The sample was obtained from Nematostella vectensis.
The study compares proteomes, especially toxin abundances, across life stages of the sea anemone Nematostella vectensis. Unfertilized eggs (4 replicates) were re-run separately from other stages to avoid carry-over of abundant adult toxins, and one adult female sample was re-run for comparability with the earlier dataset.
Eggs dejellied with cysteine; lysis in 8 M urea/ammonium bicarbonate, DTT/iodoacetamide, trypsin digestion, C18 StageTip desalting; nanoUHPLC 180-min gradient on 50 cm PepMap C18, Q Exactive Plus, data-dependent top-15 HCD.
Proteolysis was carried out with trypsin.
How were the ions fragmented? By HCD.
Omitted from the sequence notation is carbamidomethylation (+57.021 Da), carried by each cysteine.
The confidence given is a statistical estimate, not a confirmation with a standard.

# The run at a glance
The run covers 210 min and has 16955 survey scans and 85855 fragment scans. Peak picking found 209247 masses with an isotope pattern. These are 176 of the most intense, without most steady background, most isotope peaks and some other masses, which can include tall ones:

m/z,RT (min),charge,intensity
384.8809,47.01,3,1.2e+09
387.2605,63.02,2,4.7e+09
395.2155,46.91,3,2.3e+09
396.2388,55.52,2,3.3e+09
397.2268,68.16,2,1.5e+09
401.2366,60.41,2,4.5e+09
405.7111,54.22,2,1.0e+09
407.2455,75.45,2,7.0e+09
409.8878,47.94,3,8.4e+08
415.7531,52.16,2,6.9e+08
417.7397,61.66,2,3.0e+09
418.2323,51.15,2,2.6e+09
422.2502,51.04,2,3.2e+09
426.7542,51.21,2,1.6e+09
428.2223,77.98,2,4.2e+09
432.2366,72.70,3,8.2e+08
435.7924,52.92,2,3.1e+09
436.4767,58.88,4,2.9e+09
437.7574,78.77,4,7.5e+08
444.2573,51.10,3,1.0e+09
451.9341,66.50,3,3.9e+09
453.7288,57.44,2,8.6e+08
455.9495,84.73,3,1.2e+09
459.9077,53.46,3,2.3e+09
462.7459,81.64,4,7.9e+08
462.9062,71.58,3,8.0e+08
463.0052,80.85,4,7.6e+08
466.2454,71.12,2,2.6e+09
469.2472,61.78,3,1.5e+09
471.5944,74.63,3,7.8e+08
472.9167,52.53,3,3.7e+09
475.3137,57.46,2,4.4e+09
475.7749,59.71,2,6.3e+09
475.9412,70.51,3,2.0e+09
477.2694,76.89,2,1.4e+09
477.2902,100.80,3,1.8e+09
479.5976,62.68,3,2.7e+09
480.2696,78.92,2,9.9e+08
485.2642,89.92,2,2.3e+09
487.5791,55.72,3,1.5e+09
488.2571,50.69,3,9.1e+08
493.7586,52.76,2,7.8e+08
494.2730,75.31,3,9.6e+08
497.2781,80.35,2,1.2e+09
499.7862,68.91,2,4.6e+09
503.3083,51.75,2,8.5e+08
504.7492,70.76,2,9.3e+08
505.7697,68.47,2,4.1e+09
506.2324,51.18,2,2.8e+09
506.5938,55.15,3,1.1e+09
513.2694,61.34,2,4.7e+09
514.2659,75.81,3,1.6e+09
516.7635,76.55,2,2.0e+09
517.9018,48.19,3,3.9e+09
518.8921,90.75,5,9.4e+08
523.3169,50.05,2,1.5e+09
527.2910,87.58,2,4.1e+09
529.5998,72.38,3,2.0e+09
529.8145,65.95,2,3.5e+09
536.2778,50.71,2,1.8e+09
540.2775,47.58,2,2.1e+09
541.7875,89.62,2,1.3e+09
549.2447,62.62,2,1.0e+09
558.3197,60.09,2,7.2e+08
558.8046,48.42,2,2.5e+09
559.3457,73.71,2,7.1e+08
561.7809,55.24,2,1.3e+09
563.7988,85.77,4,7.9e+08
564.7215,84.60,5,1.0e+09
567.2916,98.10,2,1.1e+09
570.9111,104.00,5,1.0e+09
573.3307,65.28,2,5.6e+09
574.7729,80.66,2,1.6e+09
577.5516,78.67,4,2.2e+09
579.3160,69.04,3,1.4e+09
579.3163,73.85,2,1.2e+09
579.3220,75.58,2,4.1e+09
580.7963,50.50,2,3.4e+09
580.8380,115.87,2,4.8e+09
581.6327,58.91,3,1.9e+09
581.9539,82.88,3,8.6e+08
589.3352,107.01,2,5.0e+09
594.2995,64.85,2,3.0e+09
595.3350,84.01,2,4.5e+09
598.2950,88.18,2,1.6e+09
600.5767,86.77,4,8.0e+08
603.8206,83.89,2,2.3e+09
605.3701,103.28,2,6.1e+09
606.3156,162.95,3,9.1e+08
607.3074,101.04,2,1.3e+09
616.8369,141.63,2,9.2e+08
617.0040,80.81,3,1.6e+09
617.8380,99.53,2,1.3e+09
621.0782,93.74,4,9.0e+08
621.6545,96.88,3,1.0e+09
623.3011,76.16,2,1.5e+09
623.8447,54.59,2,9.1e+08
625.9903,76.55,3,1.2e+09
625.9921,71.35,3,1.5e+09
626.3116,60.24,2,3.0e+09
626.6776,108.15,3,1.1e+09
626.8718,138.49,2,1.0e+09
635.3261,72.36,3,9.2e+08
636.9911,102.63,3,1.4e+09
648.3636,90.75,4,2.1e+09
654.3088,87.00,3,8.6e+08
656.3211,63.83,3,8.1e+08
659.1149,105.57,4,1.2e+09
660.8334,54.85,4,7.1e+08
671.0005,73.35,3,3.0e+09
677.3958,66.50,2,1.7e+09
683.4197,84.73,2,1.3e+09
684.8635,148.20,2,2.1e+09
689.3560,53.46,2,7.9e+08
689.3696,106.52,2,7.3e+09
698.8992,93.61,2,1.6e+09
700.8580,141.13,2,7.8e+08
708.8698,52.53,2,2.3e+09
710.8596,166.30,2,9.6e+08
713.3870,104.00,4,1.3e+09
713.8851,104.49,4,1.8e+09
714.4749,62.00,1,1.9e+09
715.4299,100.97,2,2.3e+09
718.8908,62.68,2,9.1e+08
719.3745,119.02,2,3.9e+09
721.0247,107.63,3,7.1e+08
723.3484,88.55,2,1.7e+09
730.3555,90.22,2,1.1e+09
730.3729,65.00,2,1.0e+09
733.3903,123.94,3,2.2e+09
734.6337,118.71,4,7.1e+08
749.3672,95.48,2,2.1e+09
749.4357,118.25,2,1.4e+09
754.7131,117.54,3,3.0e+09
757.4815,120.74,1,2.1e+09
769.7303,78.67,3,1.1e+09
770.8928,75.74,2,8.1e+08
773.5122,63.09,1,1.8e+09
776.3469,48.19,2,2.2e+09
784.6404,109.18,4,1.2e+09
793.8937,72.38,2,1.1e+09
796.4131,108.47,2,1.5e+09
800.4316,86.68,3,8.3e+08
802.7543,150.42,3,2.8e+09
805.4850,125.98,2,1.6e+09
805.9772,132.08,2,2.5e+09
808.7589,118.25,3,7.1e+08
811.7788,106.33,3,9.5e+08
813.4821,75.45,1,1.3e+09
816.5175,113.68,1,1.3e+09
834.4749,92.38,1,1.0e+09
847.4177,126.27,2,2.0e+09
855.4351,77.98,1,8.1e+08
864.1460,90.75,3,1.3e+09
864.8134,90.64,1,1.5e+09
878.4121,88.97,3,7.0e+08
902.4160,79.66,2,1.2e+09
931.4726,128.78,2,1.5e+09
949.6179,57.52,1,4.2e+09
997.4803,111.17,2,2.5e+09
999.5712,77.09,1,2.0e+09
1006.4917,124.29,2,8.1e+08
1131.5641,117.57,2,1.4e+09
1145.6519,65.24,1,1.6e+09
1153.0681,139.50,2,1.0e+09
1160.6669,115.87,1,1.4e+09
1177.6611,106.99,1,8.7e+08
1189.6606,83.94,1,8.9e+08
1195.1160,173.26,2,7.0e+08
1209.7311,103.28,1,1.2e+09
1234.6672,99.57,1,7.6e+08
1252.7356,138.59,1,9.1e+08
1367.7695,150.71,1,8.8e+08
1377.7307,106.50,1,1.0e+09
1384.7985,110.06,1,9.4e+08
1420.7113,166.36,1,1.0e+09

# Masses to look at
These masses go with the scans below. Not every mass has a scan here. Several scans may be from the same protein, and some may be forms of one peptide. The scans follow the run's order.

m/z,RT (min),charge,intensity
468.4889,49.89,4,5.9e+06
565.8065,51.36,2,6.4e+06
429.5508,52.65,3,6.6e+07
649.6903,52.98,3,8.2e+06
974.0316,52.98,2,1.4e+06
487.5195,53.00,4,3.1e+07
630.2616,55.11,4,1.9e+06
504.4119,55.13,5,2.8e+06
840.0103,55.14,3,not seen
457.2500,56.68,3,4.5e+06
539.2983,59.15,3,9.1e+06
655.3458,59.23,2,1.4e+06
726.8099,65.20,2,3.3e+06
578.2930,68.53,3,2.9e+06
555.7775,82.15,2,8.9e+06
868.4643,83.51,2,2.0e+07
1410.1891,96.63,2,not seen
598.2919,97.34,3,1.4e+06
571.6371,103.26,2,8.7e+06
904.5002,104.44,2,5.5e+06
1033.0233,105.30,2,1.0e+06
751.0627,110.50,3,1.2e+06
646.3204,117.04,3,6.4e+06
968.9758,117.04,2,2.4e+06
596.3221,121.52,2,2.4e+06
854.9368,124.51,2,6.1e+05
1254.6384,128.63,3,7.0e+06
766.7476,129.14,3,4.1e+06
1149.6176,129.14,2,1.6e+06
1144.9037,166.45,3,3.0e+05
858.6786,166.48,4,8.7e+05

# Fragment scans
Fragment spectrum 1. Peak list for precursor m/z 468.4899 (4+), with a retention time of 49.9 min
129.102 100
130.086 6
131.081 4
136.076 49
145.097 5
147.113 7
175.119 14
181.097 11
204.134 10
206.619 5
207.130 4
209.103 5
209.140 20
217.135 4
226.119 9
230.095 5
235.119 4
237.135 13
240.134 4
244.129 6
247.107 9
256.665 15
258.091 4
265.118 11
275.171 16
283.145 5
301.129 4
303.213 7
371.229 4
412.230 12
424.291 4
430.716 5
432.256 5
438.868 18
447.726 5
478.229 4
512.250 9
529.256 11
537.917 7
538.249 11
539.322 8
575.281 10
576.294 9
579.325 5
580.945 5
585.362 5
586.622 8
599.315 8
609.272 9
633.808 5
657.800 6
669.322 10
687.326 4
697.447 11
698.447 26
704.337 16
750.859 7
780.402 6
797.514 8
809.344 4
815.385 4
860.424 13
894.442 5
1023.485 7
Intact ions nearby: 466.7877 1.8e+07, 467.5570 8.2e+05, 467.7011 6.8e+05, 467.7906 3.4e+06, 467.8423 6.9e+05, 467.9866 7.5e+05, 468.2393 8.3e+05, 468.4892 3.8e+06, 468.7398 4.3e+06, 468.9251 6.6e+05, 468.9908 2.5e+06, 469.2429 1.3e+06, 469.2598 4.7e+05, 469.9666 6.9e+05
Identified fragments:
| m/z | ion |
|---|---|
| 147.113 | y1 |
| 204.134 | y2 |
| 275.171 | y3 |
| 412.230 | y4 |
| 206.619 | y4^2 |
| 704.337 | y6 |
| 860.424 | y8 |
| 430.716 | y8^2 |
| 1023.485 | y9 |
| 512.250 | y9^2 |
| 576.294 | y10^2 |
| 633.808 | y11^2 |
| 669.322 | y12^2 |
| 750.859 | y13^2 |
| 815.385 | y14^2 |
| 586.622 | y15^3 |
| 371.229 | b3 |
| 129.102 | y1-H2O |
| 130.086 | y1-NH3 |
| 478.229 | int. YADK |
| 136.076 | Y immonium |
Best candidate: IKEYADKYGVEYHAGK
Probability: 99%

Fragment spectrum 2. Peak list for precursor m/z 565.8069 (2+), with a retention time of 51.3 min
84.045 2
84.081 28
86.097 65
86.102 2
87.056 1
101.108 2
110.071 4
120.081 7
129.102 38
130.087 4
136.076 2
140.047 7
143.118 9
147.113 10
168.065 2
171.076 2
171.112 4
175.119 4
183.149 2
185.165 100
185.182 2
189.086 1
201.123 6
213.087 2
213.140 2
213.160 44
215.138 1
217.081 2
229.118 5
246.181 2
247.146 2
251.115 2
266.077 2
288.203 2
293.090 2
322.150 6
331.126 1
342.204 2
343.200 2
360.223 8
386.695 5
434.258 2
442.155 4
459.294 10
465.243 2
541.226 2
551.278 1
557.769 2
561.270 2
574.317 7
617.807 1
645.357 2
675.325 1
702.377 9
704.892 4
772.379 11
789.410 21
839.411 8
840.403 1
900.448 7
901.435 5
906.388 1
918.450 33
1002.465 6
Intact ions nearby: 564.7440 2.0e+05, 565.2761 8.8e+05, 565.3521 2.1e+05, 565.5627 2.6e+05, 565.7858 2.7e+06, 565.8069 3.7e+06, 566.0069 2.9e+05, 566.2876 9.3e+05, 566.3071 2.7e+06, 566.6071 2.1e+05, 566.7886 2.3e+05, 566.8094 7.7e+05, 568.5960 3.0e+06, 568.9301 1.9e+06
Identified fragments:
| m/z | ion |
|---|---|
| 147.113 | y1 |
| 246.181 | y2 |
| 360.223 | y3 |
| 459.294 | y4 |
| 574.317 | y5 |
| 645.357 | y6 |
| 702.377 | y7 |
| 789.410 | y8 |
| 918.450 | y9 |
| 213.160 | b2 |
| 342.204 | b3 |
| 129.102 | y1-H2O |
| 130.087 | y1-NH3 |
| 343.200 | y3-NH3 |
| 772.379 | y8-NH3 |
| 386.695 | y8-NH3^2 |
| 900.448 | y9-H2O |
| 185.165 | a2 |
| 189.086 | int. ES-CO |
| 201.123 | int. VE-CO |
| 217.081 | int. ES |
| 229.118 | int. VE |
| 331.126 | int. SGAD |
| 84.045 | E-H2O immonium |
| 84.081 | K-NH3 immonium |
| 86.097 | L/I immonium |
| 87.056 | N immonium |
| 101.108 | K immonium |
Best candidate: LVESGADVNVK
Probability: 99%

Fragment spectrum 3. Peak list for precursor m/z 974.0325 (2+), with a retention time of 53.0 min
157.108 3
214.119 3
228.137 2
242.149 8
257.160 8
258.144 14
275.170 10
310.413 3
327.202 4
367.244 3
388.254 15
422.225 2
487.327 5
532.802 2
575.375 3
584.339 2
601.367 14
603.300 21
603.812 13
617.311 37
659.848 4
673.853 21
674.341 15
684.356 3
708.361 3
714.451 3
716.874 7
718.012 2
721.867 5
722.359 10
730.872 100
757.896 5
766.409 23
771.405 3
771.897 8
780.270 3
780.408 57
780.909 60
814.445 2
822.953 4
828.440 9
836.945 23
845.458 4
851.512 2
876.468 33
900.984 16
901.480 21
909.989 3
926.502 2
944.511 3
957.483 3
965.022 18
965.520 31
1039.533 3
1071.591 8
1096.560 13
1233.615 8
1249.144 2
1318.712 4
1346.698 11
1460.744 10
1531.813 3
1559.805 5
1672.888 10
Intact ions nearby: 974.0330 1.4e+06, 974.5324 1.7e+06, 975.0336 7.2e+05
Identified fragments:
| m/z | ion |
|---|---|
| 275.170 | y2 |
| 388.254 | y3 |
| 487.327 | y4 |
| 601.367 | y5 |
| 714.451 | y6 |
| 851.512 | y7 |
| 1071.591 | y9 |
| 367.244 | b3 |
| 876.468 | b8 |
| 1039.533 | b9 |
| 1096.560 | b10 |
| 1233.615 | b11 |
| 617.311 | b11^2 |
| 1346.698 | b12 |
| 673.853 | b12^2 |
| 1460.744 | b13 |
| 730.872 | b13^2 |
| 1559.805 | b14 |
| 780.408 | b14^2 |
| 1672.888 | b15 |
| 836.945 | b15^2 |
| 900.984 | b16^2 |
| 257.160 | y2-H2O |
| 258.144 | y2-NH3 |
| 584.339 | y5-NH3 |
| 721.867 | b13-H2O^2 |
| 722.359 | b13-NH3^2 |
| 771.405 | b14-H2O^2 |
| 771.897 | b14-NH3^2 |
| 828.440 | b15-NH3^2 |
| 1531.813 | a14 |
| 965.022 | prec-H2O^2 |
| 965.520 | prec-NH3^2 |
| 214.119 | int. NV |
| 242.149 | int. IQ |
| 327.202 | int. LNV |
| 780.909 | b14^2 13C |
| 901.480 | b16^2 13C |
Best candidate: RPIHVASDYGHLNVIQK
Probability: 99%

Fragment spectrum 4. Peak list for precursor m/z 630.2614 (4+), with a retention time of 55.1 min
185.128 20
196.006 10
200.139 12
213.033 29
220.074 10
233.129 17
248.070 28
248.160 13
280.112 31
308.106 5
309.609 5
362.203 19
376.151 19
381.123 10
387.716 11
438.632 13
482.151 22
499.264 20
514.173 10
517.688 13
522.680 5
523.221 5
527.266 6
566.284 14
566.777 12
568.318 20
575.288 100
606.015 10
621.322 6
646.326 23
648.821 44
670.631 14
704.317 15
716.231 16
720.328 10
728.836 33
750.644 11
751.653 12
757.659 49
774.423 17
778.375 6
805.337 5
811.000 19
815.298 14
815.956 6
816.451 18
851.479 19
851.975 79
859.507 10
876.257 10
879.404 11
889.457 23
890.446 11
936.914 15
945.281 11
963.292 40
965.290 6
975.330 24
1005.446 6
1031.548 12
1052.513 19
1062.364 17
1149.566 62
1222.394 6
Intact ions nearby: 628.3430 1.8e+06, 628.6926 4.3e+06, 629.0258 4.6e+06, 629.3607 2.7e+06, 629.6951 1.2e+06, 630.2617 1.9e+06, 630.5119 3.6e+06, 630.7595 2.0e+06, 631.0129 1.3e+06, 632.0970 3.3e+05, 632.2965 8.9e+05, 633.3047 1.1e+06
Identified fragments:
| m/z | ion |
|---|---|
| 248.160 | y2 |
| 362.203 | y3 |
| 499.264 | y4 |
| 646.326 | y5 |
| 774.423 | y6 |
| 387.716 | y6^2 |
| 889.457 | y7 |
| 1052.513 | y8 |
| 1149.566 | y9 |
| 575.288 | y9^2 |
| 648.821 | y10^2 |
| 728.836 | y11^2 |
| 778.375 | y12^2 |
| 879.404 | y14^2 |
| 936.914 | y15^2 |
| 1005.446 | y16^2 |
| 670.631 | y16^3 |
| 704.317 | y17^3 |
| 757.659 | y18^3 |
| 811.000 | y19^3 |
| 248.070 | b2 |
| 381.123 | b6^2 |
| 963.292 | b8 |
| 482.151 | b8^2 |
| 1062.364 | b9 |
| 1222.394 | b10 |
| 815.298 | b13^2 |
| 566.284 | y9-H2O^2 |
| 566.777 | y9-NH3^2 |
| 720.328 | y11-NH3^2 |
| 945.281 | b8-H2O |
| 522.680 | b9-H2O^2 |
| 220.074 | a2 |
| 280.112 | int. CF-CO |
| 308.106 | int. CF |
| 376.151 | int. PYD |
| 514.173 | int. CTHD |
| 523.221 | int. FPYD |
Best candidate: SCCTHDSDVCFPYDKFHNTK
Probability: 99%

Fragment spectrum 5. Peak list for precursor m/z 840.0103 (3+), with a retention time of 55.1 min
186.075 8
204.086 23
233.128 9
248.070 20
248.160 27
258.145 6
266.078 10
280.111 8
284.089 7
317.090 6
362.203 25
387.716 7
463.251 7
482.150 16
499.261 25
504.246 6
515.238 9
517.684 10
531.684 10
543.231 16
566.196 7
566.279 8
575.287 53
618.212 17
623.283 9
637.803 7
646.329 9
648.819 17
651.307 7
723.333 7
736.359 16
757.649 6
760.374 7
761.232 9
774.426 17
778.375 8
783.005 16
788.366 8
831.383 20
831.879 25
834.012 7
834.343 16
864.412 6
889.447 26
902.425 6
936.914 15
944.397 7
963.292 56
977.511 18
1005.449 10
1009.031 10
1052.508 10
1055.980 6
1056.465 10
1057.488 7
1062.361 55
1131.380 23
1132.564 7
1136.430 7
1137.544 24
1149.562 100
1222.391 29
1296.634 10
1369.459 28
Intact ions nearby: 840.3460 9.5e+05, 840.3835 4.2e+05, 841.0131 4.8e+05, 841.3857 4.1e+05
Same neutral mass as scan 4, in a different charge state and at about the same time. Shared peaks include scan 4's y7, y8, y9, y9^2, y10^2, y12^2, y15^2 and y16^2.
Identified fragments:
| m/z | ion |
|---|---|
| 248.160 | y2 |
| 362.203 | y3 |
| 499.261 | y4 |
| 646.329 | y5 |
| 774.426 | y6 |
| 387.716 | y6^2 |
| 889.447 | y7 |
| 1052.508 | y8 |
| 1149.562 | y9 |
| 575.287 | y9^2 |
| 1296.634 | y10 |
| 648.819 | y10^2 |
| 778.375 | y12^2 |
| 936.914 | y15^2 |
| 1005.449 | y16^2 |
| 248.070 | b2 |
| 761.232 | b6 |
| 963.292 | b8 |
| 482.150 | b8^2 |
| 1062.361 | b9 |
| 531.684 | b9^2 |
| 1222.391 | b10 |
| 1369.459 | b11 |
| 566.279 | y9-H2O^2 |
| 834.012 | prec-H2O^3 |
| 834.343 | prec-NH3^3 |
| 504.246 | int. PYDK |
Best candidate: SCCTHDSDVCFPYDKFHNTK
Probability: 99%
Probable second peptide in the scan: SFNGHCLQLCTNTK [z=2] - y4 463.251, b5 543.231, y5 623.283, b8 944.397, y8 977.511, b9 1057.488, y9 1137.544

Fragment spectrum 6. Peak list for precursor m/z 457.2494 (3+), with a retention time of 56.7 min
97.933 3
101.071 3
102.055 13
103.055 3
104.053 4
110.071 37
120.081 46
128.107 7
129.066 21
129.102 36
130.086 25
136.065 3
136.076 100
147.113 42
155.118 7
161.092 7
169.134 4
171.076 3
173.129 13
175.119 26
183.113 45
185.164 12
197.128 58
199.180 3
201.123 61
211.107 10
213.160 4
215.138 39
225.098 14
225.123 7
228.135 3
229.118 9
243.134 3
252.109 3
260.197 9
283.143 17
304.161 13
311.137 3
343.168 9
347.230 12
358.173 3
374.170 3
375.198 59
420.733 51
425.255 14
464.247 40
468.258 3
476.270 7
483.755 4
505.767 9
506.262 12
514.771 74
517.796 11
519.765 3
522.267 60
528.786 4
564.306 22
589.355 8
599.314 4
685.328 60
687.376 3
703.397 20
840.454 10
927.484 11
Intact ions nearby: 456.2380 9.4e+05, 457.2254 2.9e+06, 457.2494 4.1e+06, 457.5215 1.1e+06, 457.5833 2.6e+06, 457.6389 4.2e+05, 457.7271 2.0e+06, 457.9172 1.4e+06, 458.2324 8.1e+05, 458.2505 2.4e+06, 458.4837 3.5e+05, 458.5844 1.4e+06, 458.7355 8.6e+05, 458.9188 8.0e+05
Identified fragments:
| m/z | ion |
|---|---|
| 147.113 | y1 |
| 260.197 | y2 |
| 347.230 | y3 |
| 476.270 | y4 |
| 589.355 | y5 |
| 703.397 | y6 |
| 840.454 | y7 |
| 420.733 | y7^2 |
| 927.484 | y8 |
| 464.247 | y8^2 |
| 514.771 | y9^2 |
| 564.306 | y10^2 |
| 243.134 | b2 |
| 129.102 | y1-H2O |
| 130.086 | y1-NH3 |
| 505.767 | y9-H2O^2 |
| 506.262 | y9-NH3^2 |
| 225.123 | b2-H2O |
| 102.055 | a1 |
| 215.138 | a2 |
| 110.071 | H immonium |
Best candidate: EIVTSHNLESLK
Probability: 99%

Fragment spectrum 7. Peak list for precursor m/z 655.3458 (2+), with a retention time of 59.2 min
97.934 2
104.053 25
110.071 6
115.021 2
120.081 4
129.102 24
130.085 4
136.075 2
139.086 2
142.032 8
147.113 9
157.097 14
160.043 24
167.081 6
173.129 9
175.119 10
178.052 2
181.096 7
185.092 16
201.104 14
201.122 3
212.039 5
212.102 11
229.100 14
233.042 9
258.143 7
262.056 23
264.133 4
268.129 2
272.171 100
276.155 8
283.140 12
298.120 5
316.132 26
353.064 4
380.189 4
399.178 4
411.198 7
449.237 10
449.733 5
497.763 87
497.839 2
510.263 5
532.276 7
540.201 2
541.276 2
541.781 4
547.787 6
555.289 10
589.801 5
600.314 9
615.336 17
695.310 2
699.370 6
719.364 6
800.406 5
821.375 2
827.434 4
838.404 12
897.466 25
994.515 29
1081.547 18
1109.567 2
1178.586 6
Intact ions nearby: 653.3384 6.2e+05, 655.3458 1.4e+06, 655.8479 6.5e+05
Identified fragments:
| m/z | ion |
|---|---|
| 175.119 | y1 |
| 272.171 | y2 |
| 600.314 | y6 |
| 699.370 | y7 |
| 827.434 | y8 |
| 449.733 | y9^2 |
| 1109.567 | y11 |
| 555.289 | y11^2 |
| 201.122 | b2 |
| 994.515 | y10-H2O |
| 497.763 | y10-H2O^2 |
| 173.129 | a2 |
| 283.140 | int. PNA |
| 411.198 | int. PNAQ |
| 510.263 | int. PNAQV |
Best candidate: SLPNAQVGGVDPR
Probability: 99%
Probable second peptide in the scan: MPSPPGQPLEEK [z=2] - y1 147.113, b2 229.100, y2 276.155, b3 316.132, y5 615.336, y8 897.466, y10 1081.547

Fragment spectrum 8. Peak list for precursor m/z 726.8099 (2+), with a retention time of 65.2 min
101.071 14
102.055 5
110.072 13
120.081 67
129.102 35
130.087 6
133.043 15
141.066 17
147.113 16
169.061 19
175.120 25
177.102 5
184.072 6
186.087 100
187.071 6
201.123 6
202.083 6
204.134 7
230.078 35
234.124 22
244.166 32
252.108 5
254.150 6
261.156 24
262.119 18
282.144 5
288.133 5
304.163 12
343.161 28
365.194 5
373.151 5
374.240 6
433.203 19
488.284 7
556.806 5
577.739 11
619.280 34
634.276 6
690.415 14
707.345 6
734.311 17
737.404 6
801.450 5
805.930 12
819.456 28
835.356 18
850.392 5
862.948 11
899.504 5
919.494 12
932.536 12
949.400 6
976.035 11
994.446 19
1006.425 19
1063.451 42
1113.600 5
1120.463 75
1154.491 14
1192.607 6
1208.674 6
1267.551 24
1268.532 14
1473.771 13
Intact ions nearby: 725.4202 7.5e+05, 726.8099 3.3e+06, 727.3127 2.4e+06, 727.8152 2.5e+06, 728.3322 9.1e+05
Identified fragments:
| m/z | ion |
|---|---|
| 175.120 | y1 |
| 304.163 | y2 |
| 433.203 | y3 |
| 619.280 | y4 |
| 734.311 | y5 |
| 835.356 | y6 |
| 949.400 | y7 |
| 1006.425 | y8 |
| 1063.451 | y9 |
| 1120.463 | y10 |
| 1267.551 | y11 |
| 634.276 | y11^2 |
| 186.087 | b2 |
| 169.061 | b2-NH3 |
| 373.151 | b4-NH3 |
| 234.124 | int. NF-CO |
| 262.119 | int. NF |
| 102.055 | E immonium |
| 120.081 | F immonium |
Best candidate: ANFGGGNTDWEER
Probability: 99%

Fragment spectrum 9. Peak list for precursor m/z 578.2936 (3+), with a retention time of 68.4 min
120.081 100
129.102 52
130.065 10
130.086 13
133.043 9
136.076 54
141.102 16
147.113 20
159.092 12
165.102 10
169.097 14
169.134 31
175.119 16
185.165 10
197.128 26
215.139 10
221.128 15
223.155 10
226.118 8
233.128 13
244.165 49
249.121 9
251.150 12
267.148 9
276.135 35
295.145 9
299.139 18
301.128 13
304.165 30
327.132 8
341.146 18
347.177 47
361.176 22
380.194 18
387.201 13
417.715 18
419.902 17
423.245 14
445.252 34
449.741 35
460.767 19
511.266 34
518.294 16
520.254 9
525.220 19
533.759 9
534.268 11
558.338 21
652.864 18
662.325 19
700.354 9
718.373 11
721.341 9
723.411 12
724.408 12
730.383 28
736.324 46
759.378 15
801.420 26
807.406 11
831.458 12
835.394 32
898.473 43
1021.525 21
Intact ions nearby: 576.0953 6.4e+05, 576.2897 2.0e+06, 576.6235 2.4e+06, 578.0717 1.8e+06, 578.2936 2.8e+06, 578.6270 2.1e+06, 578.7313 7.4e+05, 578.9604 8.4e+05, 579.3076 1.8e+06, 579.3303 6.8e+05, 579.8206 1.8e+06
Identified fragments:
| m/z | ion |
|---|---|
| 175.119 | y1 |
| 445.252 | y5 |
| 558.338 | y6 |
| 730.383 | y8 |
| 801.420 | y9 |
| 898.473 | y10 |
| 449.741 | y10^2 |
| 251.150 | b2 |
| 520.254 | b5 |
| 736.324 | b7 |
| 835.394 | b8 |
| 223.155 | a2 |
| 226.118 | int. PAG |
| 341.146 | int. PAGD |
Best candidate: HIGPDTDVPAGDIGVGGR
Probability: 99%

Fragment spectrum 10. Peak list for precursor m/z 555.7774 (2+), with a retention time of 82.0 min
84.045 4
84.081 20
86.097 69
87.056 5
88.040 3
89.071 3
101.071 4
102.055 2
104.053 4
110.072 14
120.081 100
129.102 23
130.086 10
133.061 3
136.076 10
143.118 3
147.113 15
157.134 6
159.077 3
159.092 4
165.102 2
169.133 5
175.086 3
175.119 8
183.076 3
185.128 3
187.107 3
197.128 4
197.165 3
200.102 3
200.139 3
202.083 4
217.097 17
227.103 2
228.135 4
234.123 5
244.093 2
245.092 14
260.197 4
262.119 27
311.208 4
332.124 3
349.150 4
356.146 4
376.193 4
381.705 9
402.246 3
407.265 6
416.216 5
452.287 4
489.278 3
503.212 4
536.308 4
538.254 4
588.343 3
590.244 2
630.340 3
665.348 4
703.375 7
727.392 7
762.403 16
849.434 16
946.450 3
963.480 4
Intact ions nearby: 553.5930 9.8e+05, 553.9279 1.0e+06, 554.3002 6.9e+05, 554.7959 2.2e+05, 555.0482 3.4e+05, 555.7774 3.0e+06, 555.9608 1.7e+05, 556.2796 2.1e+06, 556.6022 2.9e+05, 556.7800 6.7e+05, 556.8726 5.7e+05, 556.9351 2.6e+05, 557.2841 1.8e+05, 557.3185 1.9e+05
Identified fragments:
| m/z | ion |
|---|---|
| 147.113 | y1 |
| 260.197 | y2 |
| 407.265 | y3 |
| 536.308 | y4 |
| 665.348 | y5 |
| 762.403 | y6 |
| 381.705 | y6^2 |
| 849.434 | y7 |
| 963.480 | y8 |
| 262.119 | b2 |
| 349.150 | b3 |
| 129.102 | y1-H2O |
| 130.086 | y1-NH3 |
| 416.216 | y7-H2O^2 |
| 946.450 | y8-NH3 |
| 245.092 | b2-NH3 |
| 332.124 | b3-NH3 |
| 234.123 | a2 |
| 202.083 | int. NS |
| 227.103 | int. PE |
| 356.146 | int. PEE |
| 503.212 | int. PEEF |
| 84.045 | E-H2O immonium |
| 84.081 | K-NH3 immonium |
| 86.097 | L/I immonium |
| 87.056 | N immonium |
| 102.055 | E immonium |
| 120.081 | F immonium |
Best candidate: FNSPEEFLK
Probability: 99%

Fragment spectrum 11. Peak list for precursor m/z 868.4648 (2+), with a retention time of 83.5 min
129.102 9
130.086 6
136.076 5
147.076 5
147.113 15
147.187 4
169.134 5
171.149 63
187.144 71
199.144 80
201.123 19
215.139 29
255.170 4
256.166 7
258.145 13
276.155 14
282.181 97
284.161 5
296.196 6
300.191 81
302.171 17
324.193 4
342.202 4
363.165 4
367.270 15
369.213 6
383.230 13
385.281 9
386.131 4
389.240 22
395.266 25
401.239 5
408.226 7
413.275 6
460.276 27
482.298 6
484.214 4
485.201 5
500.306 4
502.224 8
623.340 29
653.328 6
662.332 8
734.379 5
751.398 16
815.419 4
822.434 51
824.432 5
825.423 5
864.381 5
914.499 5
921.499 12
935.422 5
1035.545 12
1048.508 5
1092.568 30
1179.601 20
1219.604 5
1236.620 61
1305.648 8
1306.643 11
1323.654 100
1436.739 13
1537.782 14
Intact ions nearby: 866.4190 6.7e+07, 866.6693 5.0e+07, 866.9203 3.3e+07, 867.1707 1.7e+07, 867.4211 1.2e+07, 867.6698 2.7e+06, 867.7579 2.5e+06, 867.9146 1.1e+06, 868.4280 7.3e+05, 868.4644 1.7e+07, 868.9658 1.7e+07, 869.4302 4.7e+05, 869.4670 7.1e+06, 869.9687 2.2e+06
Identified fragments:
| m/z | ion |
|---|---|
| 147.113 | y1 |
| 276.155 | y2 |
| 389.240 | y3 |
| 460.276 | y4 |
| 623.340 | y5 |
| 751.398 | y6 |
| 822.434 | y7 |
| 921.499 | y8 |
| 1035.545 | y9 |
| 1092.568 | y10 |
| 1179.601 | y11 |
| 1236.620 | y12 |
| 1323.654 | y13 |
| 662.332 | y13^2 |
| 1436.739 | y14 |
| 1537.782 | y15 |
| 199.144 | b2 |
| 300.191 | b3 |
| 413.275 | b4 |
| 500.306 | b5 |
| 815.419 | b9 |
| 914.499 | b10 |
| 129.102 | y1-H2O |
| 130.086 | y1-NH3 |
| 258.145 | y2-H2O |
| 734.379 | y6-NH3 |
| 1219.604 | y12-NH3 |
| 1305.648 | y13-H2O |
| 653.328 | y13-H2O^2 |
| 282.181 | b3-H2O |
| 395.266 | b4-H2O |
| 482.298 | b5-H2O |
| 171.149 | a2 |
| 385.281 | a4 |
| 187.144 | int. TI-CO |
| 201.123 | int. VT |
| 215.139 | int. TI |
| 284.161 | int. TIS-H2O |
| 302.171 | int. TIS |
| 363.165 | int. AQY |
| 401.239 | int. VTIS |
| 136.076 | Y immonium |
| 1306.643 | y13-H2O 13C |
Best candidate: VVTISGSGNVAQYALEK
Probability: 99%

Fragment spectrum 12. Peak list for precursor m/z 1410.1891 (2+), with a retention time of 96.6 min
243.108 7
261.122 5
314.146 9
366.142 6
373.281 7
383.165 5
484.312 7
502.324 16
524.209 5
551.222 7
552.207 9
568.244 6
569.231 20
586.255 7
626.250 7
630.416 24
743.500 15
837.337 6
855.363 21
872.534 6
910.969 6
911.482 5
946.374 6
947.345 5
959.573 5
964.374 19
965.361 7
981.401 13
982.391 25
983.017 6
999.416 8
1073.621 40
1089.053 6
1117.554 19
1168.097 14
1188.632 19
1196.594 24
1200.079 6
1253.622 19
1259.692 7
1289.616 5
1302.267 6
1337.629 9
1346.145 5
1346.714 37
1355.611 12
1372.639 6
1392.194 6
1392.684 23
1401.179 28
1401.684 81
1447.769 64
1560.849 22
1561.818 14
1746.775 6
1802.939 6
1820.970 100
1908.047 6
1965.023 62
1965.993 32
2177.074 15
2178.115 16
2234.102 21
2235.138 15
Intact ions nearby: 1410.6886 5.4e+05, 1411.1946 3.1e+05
Identified fragments:
| m/z | ion |
|---|---|
| 373.281 | y3 |
| 502.324 | y4 |
| 630.416 | y5 |
| 743.500 | y6 |
| 872.534 | y7 |
| 959.573 | y8 |
| 1073.621 | y9 |
| 1188.632 | y10 |
| 1259.692 | y11 |
| 1346.714 | y12 |
| 1447.769 | y13 |
| 1560.849 | y14 |
| 1820.970 | y16 |
| 910.969 | y16^2 |
| 1965.023 | y18 |
| 983.017 | y18^2 |
| 2177.074 | y20 |
| 1089.053 | y20^2 |
| 2234.102 | y21 |
| 1117.554 | y21^2 |
| 1168.097 | y22^2 |
| 1196.594 | y23^2 |
| 1253.622 | y24^2 |
| 1346.145 | y26^2 |
| 243.108 | b3 |
| 314.146 | b4 |
| 586.255 | b7 |
| 855.363 | b10 |
| 999.416 | b12 |
| 1372.639 | b15 |
| 1746.775 | b19 |
| 484.312 | y4-H2O |
| 1802.939 | y16-H2O |
| 1337.629 | y26-NH3^2 |
| 568.244 | b7-H2O |
| 569.231 | b7-NH3 |
| 626.250 | b8-NH3 |
| 837.337 | b10-H2O |
| 981.401 | b12-H2O |
| 982.391 | b12-NH3 |
| 1355.611 | b15-NH3 |
| 1401.179 | prec-H2O^2 |
| 1401.684 | prec-NH3^2 |
| 261.122 | int. PY |
Best candidate: GANANGTGPDGSPYITSADNSEIKELLK
Probability: 99%

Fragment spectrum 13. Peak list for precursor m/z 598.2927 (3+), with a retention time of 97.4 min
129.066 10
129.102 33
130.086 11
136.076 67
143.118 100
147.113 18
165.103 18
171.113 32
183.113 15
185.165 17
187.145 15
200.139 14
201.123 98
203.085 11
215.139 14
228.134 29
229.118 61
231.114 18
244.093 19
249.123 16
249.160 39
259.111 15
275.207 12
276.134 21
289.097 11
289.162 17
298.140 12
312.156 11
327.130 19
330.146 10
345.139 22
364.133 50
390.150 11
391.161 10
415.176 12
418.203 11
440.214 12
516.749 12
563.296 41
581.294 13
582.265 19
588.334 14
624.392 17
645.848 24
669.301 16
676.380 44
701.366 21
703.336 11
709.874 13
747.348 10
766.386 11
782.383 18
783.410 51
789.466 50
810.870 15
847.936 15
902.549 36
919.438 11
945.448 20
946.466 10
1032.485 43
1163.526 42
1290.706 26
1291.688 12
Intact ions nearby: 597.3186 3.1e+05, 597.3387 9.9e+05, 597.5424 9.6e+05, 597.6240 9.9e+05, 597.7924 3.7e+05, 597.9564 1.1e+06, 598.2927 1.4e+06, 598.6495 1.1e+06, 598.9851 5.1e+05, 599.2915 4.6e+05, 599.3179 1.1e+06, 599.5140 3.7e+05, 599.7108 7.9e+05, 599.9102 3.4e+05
Identified fragments:
| m/z | ion |
|---|---|
| 289.162 | y3 |
| 418.203 | y4 |
| 669.301 | y6 |
| 782.383 | y7 |
| 945.448 | y8 |
| 1032.485 | y9 |
| 516.749 | y9^2 |
| 1163.526 | y10 |
| 582.265 | y10^2 |
| 810.870 | y15^2 |
| 171.113 | b2 |
| 228.134 | b3 |
| 143.118 | a2 |
| 200.139 | a3 |
| 244.093 | int. GAD |
| 345.139 | int. GADT |
| 136.076 | Y immonium |
Best candidate: AVGADTIMSYLNHEGGR as its M+2 isotope
Probability: 99%

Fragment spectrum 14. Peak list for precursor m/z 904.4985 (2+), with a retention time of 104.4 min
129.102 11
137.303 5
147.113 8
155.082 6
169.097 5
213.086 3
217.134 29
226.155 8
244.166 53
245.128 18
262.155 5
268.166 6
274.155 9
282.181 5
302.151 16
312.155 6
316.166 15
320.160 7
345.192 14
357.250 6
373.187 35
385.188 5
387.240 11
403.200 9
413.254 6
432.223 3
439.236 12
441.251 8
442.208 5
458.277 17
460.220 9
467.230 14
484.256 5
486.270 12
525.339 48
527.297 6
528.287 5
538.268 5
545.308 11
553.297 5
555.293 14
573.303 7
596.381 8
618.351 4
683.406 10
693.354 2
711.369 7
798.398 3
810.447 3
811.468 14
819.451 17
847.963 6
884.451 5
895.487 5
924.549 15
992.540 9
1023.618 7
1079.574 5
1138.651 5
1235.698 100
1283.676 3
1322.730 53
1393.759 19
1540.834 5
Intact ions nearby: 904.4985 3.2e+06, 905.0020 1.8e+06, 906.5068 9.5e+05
Identified fragments:
| m/z | ion |
|---|---|
| 147.113 | y1 |
| 244.166 | y2 |
| 357.250 | y3 |
| 525.339 | y5 |
| 596.381 | y6 |
| 683.406 | y7 |
| 811.468 | y8 |
| 924.549 | y9 |
| 1023.618 | y10 |
| 1138.651 | y11 |
| 1235.698 | y12 |
| 618.351 | y12^2 |
| 1322.730 | y13 |
| 1393.759 | y14 |
| 1540.834 | y15 |
| 819.451 | y16^2 |
| 847.963 | y17^2 |
| 268.166 | b3 |
| 486.270 | b5 |
| 573.303 | b6 |
| 884.451 | b9 |
| 129.102 | y1-H2O |
| 226.155 | y2-H2O |
| 810.447 | y16-H2O^2 |
| 555.293 | b6-H2O |
| 458.277 | a5 |
| 545.308 | a6 |
| 155.082 | int. GP |
| 169.097 | int. AP |
| 213.086 | int. PD |
| 217.134 | int. PF-CO |
| 245.128 | int. PF |
| 282.181 | int. PAL |
| 302.151 | int. GPF |
| 312.155 | int. PDV |
| 316.166 | int. PFA |
| 373.187 | int. GPFA |
| 403.200 | int. PFAS |
| 553.297 | int. PDVIQ |
Best candidate: IGPFASPDVIQSAPALPK
Probability: 99%

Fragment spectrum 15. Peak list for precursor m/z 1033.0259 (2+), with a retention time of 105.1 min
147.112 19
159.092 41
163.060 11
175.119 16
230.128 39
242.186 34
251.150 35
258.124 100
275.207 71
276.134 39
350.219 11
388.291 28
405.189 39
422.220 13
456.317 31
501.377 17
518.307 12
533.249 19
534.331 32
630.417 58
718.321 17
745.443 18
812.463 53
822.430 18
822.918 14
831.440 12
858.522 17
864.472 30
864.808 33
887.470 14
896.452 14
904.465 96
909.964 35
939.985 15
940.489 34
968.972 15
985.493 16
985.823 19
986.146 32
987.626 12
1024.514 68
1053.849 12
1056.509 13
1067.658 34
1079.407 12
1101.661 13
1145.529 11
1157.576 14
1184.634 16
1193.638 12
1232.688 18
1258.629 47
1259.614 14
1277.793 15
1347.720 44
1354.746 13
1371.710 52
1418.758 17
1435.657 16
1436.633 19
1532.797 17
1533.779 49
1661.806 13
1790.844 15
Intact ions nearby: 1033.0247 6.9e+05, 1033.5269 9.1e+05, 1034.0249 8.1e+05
Identified fragments:
| m/z | ion |
|---|---|
| 147.112 | y1 |
| 275.207 | y2 |
| 388.291 | y3 |
| 501.377 | y4 |
| 630.417 | y5 |
| 745.443 | y6 |
| 858.522 | y7 |
| 1101.661 | y9 |
| 1232.688 | y10 |
| 1347.720 | y11 |
| 1418.758 | y12 |
| 1532.797 | y13 |
| 904.465 | y15^2 |
| 939.985 | y16^2 |
| 258.124 | b2 |
| 405.189 | b3 |
| 533.249 | b4 |
| 718.321 | b6 |
| 1790.844 | b15 |
| 230.128 | a2 |
| 1024.514 | prec-NH3^2 |
| 242.186 | int. KI |
| 276.134 | int. FQ |
| 159.092 | W immonium |
Best candidate: WAFQNADMDKIDELLKK
Probability: 99%

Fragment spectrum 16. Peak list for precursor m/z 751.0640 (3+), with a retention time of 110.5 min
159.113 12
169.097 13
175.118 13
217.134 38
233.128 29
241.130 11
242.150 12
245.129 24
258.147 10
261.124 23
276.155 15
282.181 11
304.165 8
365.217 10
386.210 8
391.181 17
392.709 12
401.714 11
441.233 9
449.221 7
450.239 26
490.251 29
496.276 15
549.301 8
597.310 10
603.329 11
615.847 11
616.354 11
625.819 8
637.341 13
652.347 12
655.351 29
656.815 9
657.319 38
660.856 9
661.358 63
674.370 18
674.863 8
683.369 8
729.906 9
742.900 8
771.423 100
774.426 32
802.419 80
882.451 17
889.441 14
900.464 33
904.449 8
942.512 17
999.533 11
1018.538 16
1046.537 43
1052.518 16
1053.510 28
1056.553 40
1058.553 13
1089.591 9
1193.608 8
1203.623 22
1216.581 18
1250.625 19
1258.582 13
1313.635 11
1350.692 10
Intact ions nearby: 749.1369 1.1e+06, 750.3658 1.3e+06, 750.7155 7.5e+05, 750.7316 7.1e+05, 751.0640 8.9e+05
Identified fragments:
| m/z | ion |
|---|---|
| 276.155 | y2 |
| 391.181 | y3 |
| 490.251 | y4 |
| 603.329 | y5 |
| 674.370 | y6 |
| 771.423 | y7 |
| 900.464 | y8 |
| 999.533 | y9 |
| 1056.553 | y10 |
| 1203.623 | y11 |
| 1350.692 | y12 |
| 655.351 | b7 |
| 802.419 | b8 |
| 401.714 | b8^2 |
| 450.239 | b9^2 |
| 1046.537 | b10 |
| 1193.608 | b11 |
| 597.310 | b11^2 |
| 1250.625 | b12 |
| 625.819 | b12^2 |
| 258.147 | y2-H2O |
| 241.130 | b2-NH3 |
| 233.128 | b5-H2O^2 |
| 637.341 | b7-H2O |
| 392.709 | b8-H2O^2 |
| 882.451 | b9-NH3 |
| 441.233 | b9-H2O^2 |
| 774.426 | a8 |
| 1018.538 | a10 |
| 169.097 | int. PA |
| 217.134 | int. FP-CO |
| 245.129 | int. FP |
| 282.181 | int. PAI |
| 304.165 | int. FGV |
| 449.221 | int. PFFG |
| 496.276 | int. PAIVD |
Best candidate: TRPGAATFPFFGVEPAIVDEK as its M+2 isotope
Probability: 99%

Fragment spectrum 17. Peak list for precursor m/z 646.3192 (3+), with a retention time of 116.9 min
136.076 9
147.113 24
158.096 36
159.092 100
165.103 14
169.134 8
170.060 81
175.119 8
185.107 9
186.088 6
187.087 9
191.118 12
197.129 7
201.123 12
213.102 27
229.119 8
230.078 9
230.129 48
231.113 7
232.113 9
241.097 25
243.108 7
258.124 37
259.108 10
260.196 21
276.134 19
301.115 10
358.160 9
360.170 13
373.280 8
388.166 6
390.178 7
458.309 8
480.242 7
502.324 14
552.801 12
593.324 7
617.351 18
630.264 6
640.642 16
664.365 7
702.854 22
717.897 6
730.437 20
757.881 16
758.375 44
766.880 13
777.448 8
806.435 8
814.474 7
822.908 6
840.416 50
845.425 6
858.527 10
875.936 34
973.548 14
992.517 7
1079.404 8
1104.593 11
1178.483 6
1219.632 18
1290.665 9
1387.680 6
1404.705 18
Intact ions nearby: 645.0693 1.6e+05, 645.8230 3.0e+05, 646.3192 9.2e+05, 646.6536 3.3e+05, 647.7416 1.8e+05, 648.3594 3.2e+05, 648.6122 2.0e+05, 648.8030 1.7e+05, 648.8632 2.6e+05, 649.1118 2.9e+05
Relative to scan 15, the neutral mass is about 128.10 Da lighter. The peaks in common include scan 15's b2 and y1. Shifted by that mass: that scan's y3 to 260.196 (y2 here), y4 to 373.280 (y3 here), y5 to 502.324 (y4 here), y6 to 617.351 (y5 here), y7 to 730.437 (y6 here).
Identified fragments:
| m/z | ion |
|---|---|
| 147.113 | y1 |
| 260.196 | y2 |
| 373.280 | y3 |
| 502.324 | y4 |
| 617.351 | y5 |
| 730.437 | y6 |
| 858.527 | y7 |
| 973.548 | y8 |
| 1104.593 | y9 |
| 552.801 | y9^2 |
| 1219.632 | y10 |
| 1290.665 | y11 |
| 1404.705 | y12 |
| 702.854 | y12^2 |
| 766.880 | y13^2 |
| 840.416 | y14^2 |
| 875.936 | y15^2 |
| 258.124 | b2 |
| 1387.680 | y12-NH3 |
| 757.881 | y13-H2O^2 |
| 758.375 | y13-NH3^2 |
| 630.264 | b5-NH3 |
| 230.129 | a2 |
| 640.642 | prec-NH3^3 |
| 186.088 | int. NA |
| 201.123 | int. ID-CO |
| 229.119 | int. ID |
| 243.108 | int. QN |
| 276.134 | int. FQ |
| 301.115 | int. NAD |
| 358.160 | int. IDE |
| 390.178 | int. FQN |
| 159.092 | W immonium |
Best candidate: WAFQNADMDKIDELLK
Probability: 99%

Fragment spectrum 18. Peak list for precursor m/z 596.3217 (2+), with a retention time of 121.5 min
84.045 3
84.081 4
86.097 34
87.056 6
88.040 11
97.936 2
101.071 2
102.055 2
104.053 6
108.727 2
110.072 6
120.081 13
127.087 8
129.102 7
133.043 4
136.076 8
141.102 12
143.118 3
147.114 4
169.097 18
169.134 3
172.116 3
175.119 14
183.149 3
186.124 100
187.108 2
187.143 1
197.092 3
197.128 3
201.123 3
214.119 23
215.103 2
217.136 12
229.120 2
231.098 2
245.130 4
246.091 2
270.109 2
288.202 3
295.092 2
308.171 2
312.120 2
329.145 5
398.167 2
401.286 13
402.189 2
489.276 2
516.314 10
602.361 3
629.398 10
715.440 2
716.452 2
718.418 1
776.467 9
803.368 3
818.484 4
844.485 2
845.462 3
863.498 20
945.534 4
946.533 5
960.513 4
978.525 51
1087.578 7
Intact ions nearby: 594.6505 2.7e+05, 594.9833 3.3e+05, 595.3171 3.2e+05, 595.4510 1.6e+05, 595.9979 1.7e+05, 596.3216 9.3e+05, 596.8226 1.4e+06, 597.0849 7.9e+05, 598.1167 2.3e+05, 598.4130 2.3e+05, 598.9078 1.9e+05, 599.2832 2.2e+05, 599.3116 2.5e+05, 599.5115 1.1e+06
Identified fragments:
| m/z | ion |
|---|---|
| 175.119 | y1 |
| 288.202 | y2 |
| 401.286 | y3 |
| 516.314 | y4 |
| 629.398 | y5 |
| 776.467 | y6 |
| 863.498 | y7 |
| 978.525 | y8 |
| 214.119 | b2 |
| 329.145 | b3 |
| 960.513 | y8-H2O |
| 197.092 | b2-NH3 |
| 312.120 | b3-NH3 |
| 398.167 | b4-H2O |
| 87.056 | a1 |
| 186.124 | a2 |
| 187.108 | int. VD-CO |
| 201.123 | int. LD-CO |
| 215.103 | int. VD |
| 229.120 | int. LD |
| 86.097 | L/I immonium |
| 88.040 | D immonium |
| 120.081 | F immonium |
Best candidate: NVDSFLDLIR
Probability: 99%

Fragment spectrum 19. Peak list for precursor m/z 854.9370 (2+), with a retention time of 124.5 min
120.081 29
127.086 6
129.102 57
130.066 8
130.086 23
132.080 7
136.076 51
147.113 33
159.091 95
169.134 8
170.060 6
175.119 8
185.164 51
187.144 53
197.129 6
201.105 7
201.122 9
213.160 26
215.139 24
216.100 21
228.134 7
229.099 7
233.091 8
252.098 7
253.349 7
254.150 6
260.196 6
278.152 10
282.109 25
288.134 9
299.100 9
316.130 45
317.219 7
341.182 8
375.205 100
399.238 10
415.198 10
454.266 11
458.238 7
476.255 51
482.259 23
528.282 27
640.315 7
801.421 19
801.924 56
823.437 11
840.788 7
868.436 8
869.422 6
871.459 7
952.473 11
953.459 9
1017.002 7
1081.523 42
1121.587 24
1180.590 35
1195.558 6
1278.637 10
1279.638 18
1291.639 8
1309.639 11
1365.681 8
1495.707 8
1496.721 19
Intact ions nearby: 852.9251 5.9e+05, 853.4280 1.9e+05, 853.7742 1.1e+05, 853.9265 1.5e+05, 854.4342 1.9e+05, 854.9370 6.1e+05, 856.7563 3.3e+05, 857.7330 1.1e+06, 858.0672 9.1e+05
Identified fragments:
| m/z | ion |
|---|---|
| 147.113 | y1 |
| 278.152 | y2 |
| 375.205 | y3 |
| 476.255 | y4 |
| 823.437 | y7 |
| 952.473 | y8 |
| 1081.523 | y9 |
| 1180.590 | y10 |
| 1309.639 | y11 |
| 1495.707 | y12 |
| 213.160 | b2 |
| 399.238 | b3 |
| 528.282 | b4 |
| 129.102 | y1-H2O |
| 130.086 | y1-NH3 |
| 458.238 | y4-H2O |
| 185.164 | a2 |
| 187.144 | int. LT-CO |
| 197.129 | int. LT-H2O |
| 201.105 | int. PM-CO |
| 215.139 | int. LT |
| 229.099 | int. PM |
| 288.134 | int. WE-CO |
| 316.130 | int. WE |
| 415.198 | int. WEV |
| 120.081 | F immonium |
| 159.091 | W immonium |
| 1496.721 | y12 13C |
Best candidate: VIWEVEESFLTPMK as its M+1 isotope
Probability: 99%

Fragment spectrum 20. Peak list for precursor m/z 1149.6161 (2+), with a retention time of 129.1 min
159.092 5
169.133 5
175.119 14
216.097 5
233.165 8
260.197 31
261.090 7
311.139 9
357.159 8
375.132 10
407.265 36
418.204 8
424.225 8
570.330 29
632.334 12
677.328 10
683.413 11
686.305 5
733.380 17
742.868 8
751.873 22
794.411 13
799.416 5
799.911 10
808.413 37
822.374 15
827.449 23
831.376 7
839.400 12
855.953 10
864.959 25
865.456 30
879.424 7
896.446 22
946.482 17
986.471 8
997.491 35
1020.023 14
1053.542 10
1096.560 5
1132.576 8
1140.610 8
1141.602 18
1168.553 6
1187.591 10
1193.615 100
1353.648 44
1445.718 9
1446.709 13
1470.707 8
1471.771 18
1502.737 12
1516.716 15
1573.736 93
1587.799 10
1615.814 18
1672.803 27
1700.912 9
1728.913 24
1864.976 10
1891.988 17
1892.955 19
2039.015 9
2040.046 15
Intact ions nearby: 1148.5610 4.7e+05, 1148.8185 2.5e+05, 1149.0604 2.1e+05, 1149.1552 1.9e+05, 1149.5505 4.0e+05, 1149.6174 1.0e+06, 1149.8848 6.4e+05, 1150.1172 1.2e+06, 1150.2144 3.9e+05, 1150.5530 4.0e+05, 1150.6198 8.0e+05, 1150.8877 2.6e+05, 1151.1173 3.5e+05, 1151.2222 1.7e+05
Identified fragments:
| m/z | ion |
|---|---|
| 260.197 | y2 |
| 407.265 | y3 |
| 570.330 | y4 |
| 683.413 | y5 |
| 1471.771 | y13 |
| 827.449 | b8 |
| 1053.542 | b10 |
| 1445.718 | b14 |
| 1502.737 | b15 |
| 751.873 | b15^2 |
| 1615.814 | b16 |
| 808.413 | b16^2 |
| 1728.913 | b17 |
| 864.959 | b17^2 |
| 1891.988 | b18 |
| 946.482 | b18^2 |
| 2039.015 | b19 |
| 1020.023 | b19^2 |
| 742.868 | b15-H2O^2 |
| 799.416 | b16-H2O^2 |
| 799.911 | b16-NH3^2 |
| 855.953 | b17-H2O^2 |
| 1700.912 | a17 |
| 1140.610 | prec-H2O^2 |
| 424.225 | int. LYF |
| 159.092 | W immonium |
| 865.456 | b17^2 13C |
Best candidate: GWGGSLLRPEATGYGLLYFIK
Probability: 90%

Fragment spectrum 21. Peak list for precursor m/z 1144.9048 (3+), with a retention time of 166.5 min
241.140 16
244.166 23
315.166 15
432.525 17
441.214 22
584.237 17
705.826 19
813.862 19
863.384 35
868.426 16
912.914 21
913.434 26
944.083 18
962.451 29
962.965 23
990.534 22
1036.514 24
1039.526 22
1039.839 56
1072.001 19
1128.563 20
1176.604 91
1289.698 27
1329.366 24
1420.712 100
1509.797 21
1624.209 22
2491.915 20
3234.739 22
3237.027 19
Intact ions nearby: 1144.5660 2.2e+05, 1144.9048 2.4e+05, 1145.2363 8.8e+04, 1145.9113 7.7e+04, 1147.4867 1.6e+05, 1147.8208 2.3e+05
Identified fragments:
| m/z | ion |
|---|---|
| 244.166 | y2 |
| 990.534 | y8 |
| 1176.604 | y9 |
| 1289.698 | y10 |
| 315.166 | b3 |
| 863.384 | b15^2 |
| 912.914 | b16^2 |
| 962.451 | b17^2 |
Best candidate: AKDPQESEFHQAVEEVVFAIWDFLKENPK as its M+2 isotope
Probability: 90%

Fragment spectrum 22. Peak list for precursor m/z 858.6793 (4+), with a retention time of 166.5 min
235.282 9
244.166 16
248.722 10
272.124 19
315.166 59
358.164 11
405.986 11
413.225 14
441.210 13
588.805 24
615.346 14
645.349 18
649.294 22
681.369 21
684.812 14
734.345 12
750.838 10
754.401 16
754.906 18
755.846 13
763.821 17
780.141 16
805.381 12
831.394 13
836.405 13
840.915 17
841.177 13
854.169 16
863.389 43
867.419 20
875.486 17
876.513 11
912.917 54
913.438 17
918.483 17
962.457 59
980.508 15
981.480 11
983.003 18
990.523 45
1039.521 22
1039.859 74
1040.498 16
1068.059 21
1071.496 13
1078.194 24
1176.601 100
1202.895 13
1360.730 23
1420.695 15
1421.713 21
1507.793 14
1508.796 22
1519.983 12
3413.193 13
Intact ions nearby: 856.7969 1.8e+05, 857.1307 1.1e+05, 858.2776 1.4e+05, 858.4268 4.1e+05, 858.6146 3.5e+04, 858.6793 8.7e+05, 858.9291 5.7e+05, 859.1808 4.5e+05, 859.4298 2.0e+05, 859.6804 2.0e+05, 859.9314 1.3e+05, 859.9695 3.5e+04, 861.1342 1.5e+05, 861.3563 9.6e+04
Identified fragments:
| m/z | ion |
|---|---|
| 244.166 | y2 |
| 615.346 | y5 |
| 990.523 | y8 |
| 1176.601 | y9 |
| 588.805 | y9^2 |
| 645.349 | y10^2 |
| 1360.730 | y11 |
| 1507.793 | y12 |
| 754.401 | y12^2 |
| 1039.521 | y26^3 |
| 315.166 | b3 |
| 649.294 | b11^2 |
| 684.812 | b12^2 |
| 734.345 | b13^2 |
| 863.389 | b15^2 |
| 912.917 | b16^2 |
| 962.457 | b17^2 |
| 854.169 | prec-NH3^4 |
| 754.906 | y12^2 13C |
| 1039.859 | y26^3 13C |
| 1508.796 | y12 13C |
Best candidate: AKDPQESEFHQAVEEVVFAIWDFLKENPK as its M+1 isotope
Probability: 99%

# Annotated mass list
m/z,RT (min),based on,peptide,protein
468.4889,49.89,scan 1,IKEYADKYGVEYHAGK,Glutamate dehydrogenase (A7SE06)
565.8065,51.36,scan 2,LVESGADVNVK,Myotrophin (A7RZH7)
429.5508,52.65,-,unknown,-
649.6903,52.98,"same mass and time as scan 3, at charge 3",RPIHVASDYGHLNVIQK,Myotrophin (A7RZH7)
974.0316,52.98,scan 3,RPIHVASDYGHLNVIQK,Myotrophin (A7RZH7)
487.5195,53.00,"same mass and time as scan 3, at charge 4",RPIHVASDYGHLNVIQK,Myotrophin (A7RZH7)
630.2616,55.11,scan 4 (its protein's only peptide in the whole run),SCCTHDSDVCFPYDKFHNTK,Tetraspanin (A7SPQ7) (rests on one peptide)
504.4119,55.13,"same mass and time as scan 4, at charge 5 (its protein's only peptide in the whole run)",SCCTHDSDVCFPYDKFHNTK,Tetraspanin (A7SPQ7) (rests on one peptide)
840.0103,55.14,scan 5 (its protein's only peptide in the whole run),SCCTHDSDVCFPYDKFHNTK,Tetraspanin (A7SPQ7) (rests on one peptide)
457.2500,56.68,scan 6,EIVTSHNLESLK,acetate--CoA ligase (A7S2B4)
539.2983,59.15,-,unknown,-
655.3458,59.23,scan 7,SLPNAQVGGVDPR,BMP5-8 (Q27W10)
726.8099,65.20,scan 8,ANFGGGNTDWEER,EGF-like domain-containing protein (A7RT96)
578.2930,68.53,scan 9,HIGPDTDVPAGDIGVGGR,a variant or close relative of Glutamate dehydrogenase (A7SE06)
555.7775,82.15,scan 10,FNSPEEFLK,Glutamate dehydrogenase (A7SE06)
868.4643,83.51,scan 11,VVTISGSGNVAQYALEK,Glutamate dehydrogenase (A7SE06)
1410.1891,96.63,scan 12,GANANGTGPDGSPYITSADNSEIKELLK,Myotrophin (A7RZH7)
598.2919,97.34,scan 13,AVGADTIMSYLNHEGGR as its M+2 isotope,BMP5-8 (Q27W10)
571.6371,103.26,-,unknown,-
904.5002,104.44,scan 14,IGPFASPDVIQSAPALPK,acetate--CoA ligase (A7S2B4)
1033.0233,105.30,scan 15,WAFQNADMDKIDELLKK,Myotrophin (A7RZH7)
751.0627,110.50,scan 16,TRPGAATFPFFGVEPAIVDEK as its M+2 isotope,acetate--CoA ligase (A7S2B4)
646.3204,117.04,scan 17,WAFQNADMDKIDELLK,Myotrophin (A7RZH7)
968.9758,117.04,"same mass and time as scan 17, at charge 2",WAFQNADMDKIDELLK,Myotrophin (A7RZH7)
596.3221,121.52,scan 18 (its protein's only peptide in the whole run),NVDSFLDLIR,Amino acid transporter (A7SUA3) (rests on one peptide)
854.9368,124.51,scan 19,VIWEVEESFLTPMK as its M+1 isotope,Flavin-containing monooxygenase (A7S2Z9)
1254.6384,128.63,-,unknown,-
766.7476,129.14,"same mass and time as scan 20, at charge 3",GWGGSLLRPEATGYGLLYFIK,Glutamate dehydrogenase (A7SE06)
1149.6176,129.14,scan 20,GWGGSLLRPEATGYGLLYFIK,Glutamate dehydrogenase (A7SE06)
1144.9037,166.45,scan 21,AKDPQESEFHQAVEEVVFAIWDFLKENPK as its M+2 isotope,Glutamate dehydrogenase (A7SE06)
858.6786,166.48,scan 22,AKDPQESEFHQAVEEVVFAIWDFLKENPK as its M+1 isotope,Glutamate dehydrogenase (A7SE06)

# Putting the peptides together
- Scans 1, 9, 10, 11, 20, 21 and 22: 6 peptides of Glutamate dehydrogenase (NEMVEDRAFT_v1g169502, A7SE06) or of its close relatives.
- Scans 2, 3, 12, 15 and 17: 5 peptides of Myotrophin (NEMVEDRAFT_v1g241764, A7RZH7). These scans cover residues 7-23, 37-64 and 91-118 of its 123 residues.
- Scans 6, 14 and 16: 3 peptides of acetate--CoA ligase (NEMVEDRAFT_v1g184779, A7S2B4). These scans cover residues 408-419, 470-490 and 625-642 of its 690 residues.
- Scans 7 and 13: 2 peptides of BMP5-8 (Q27W10). These scans cover residues 97-113 and 275-287 of its 395 residues.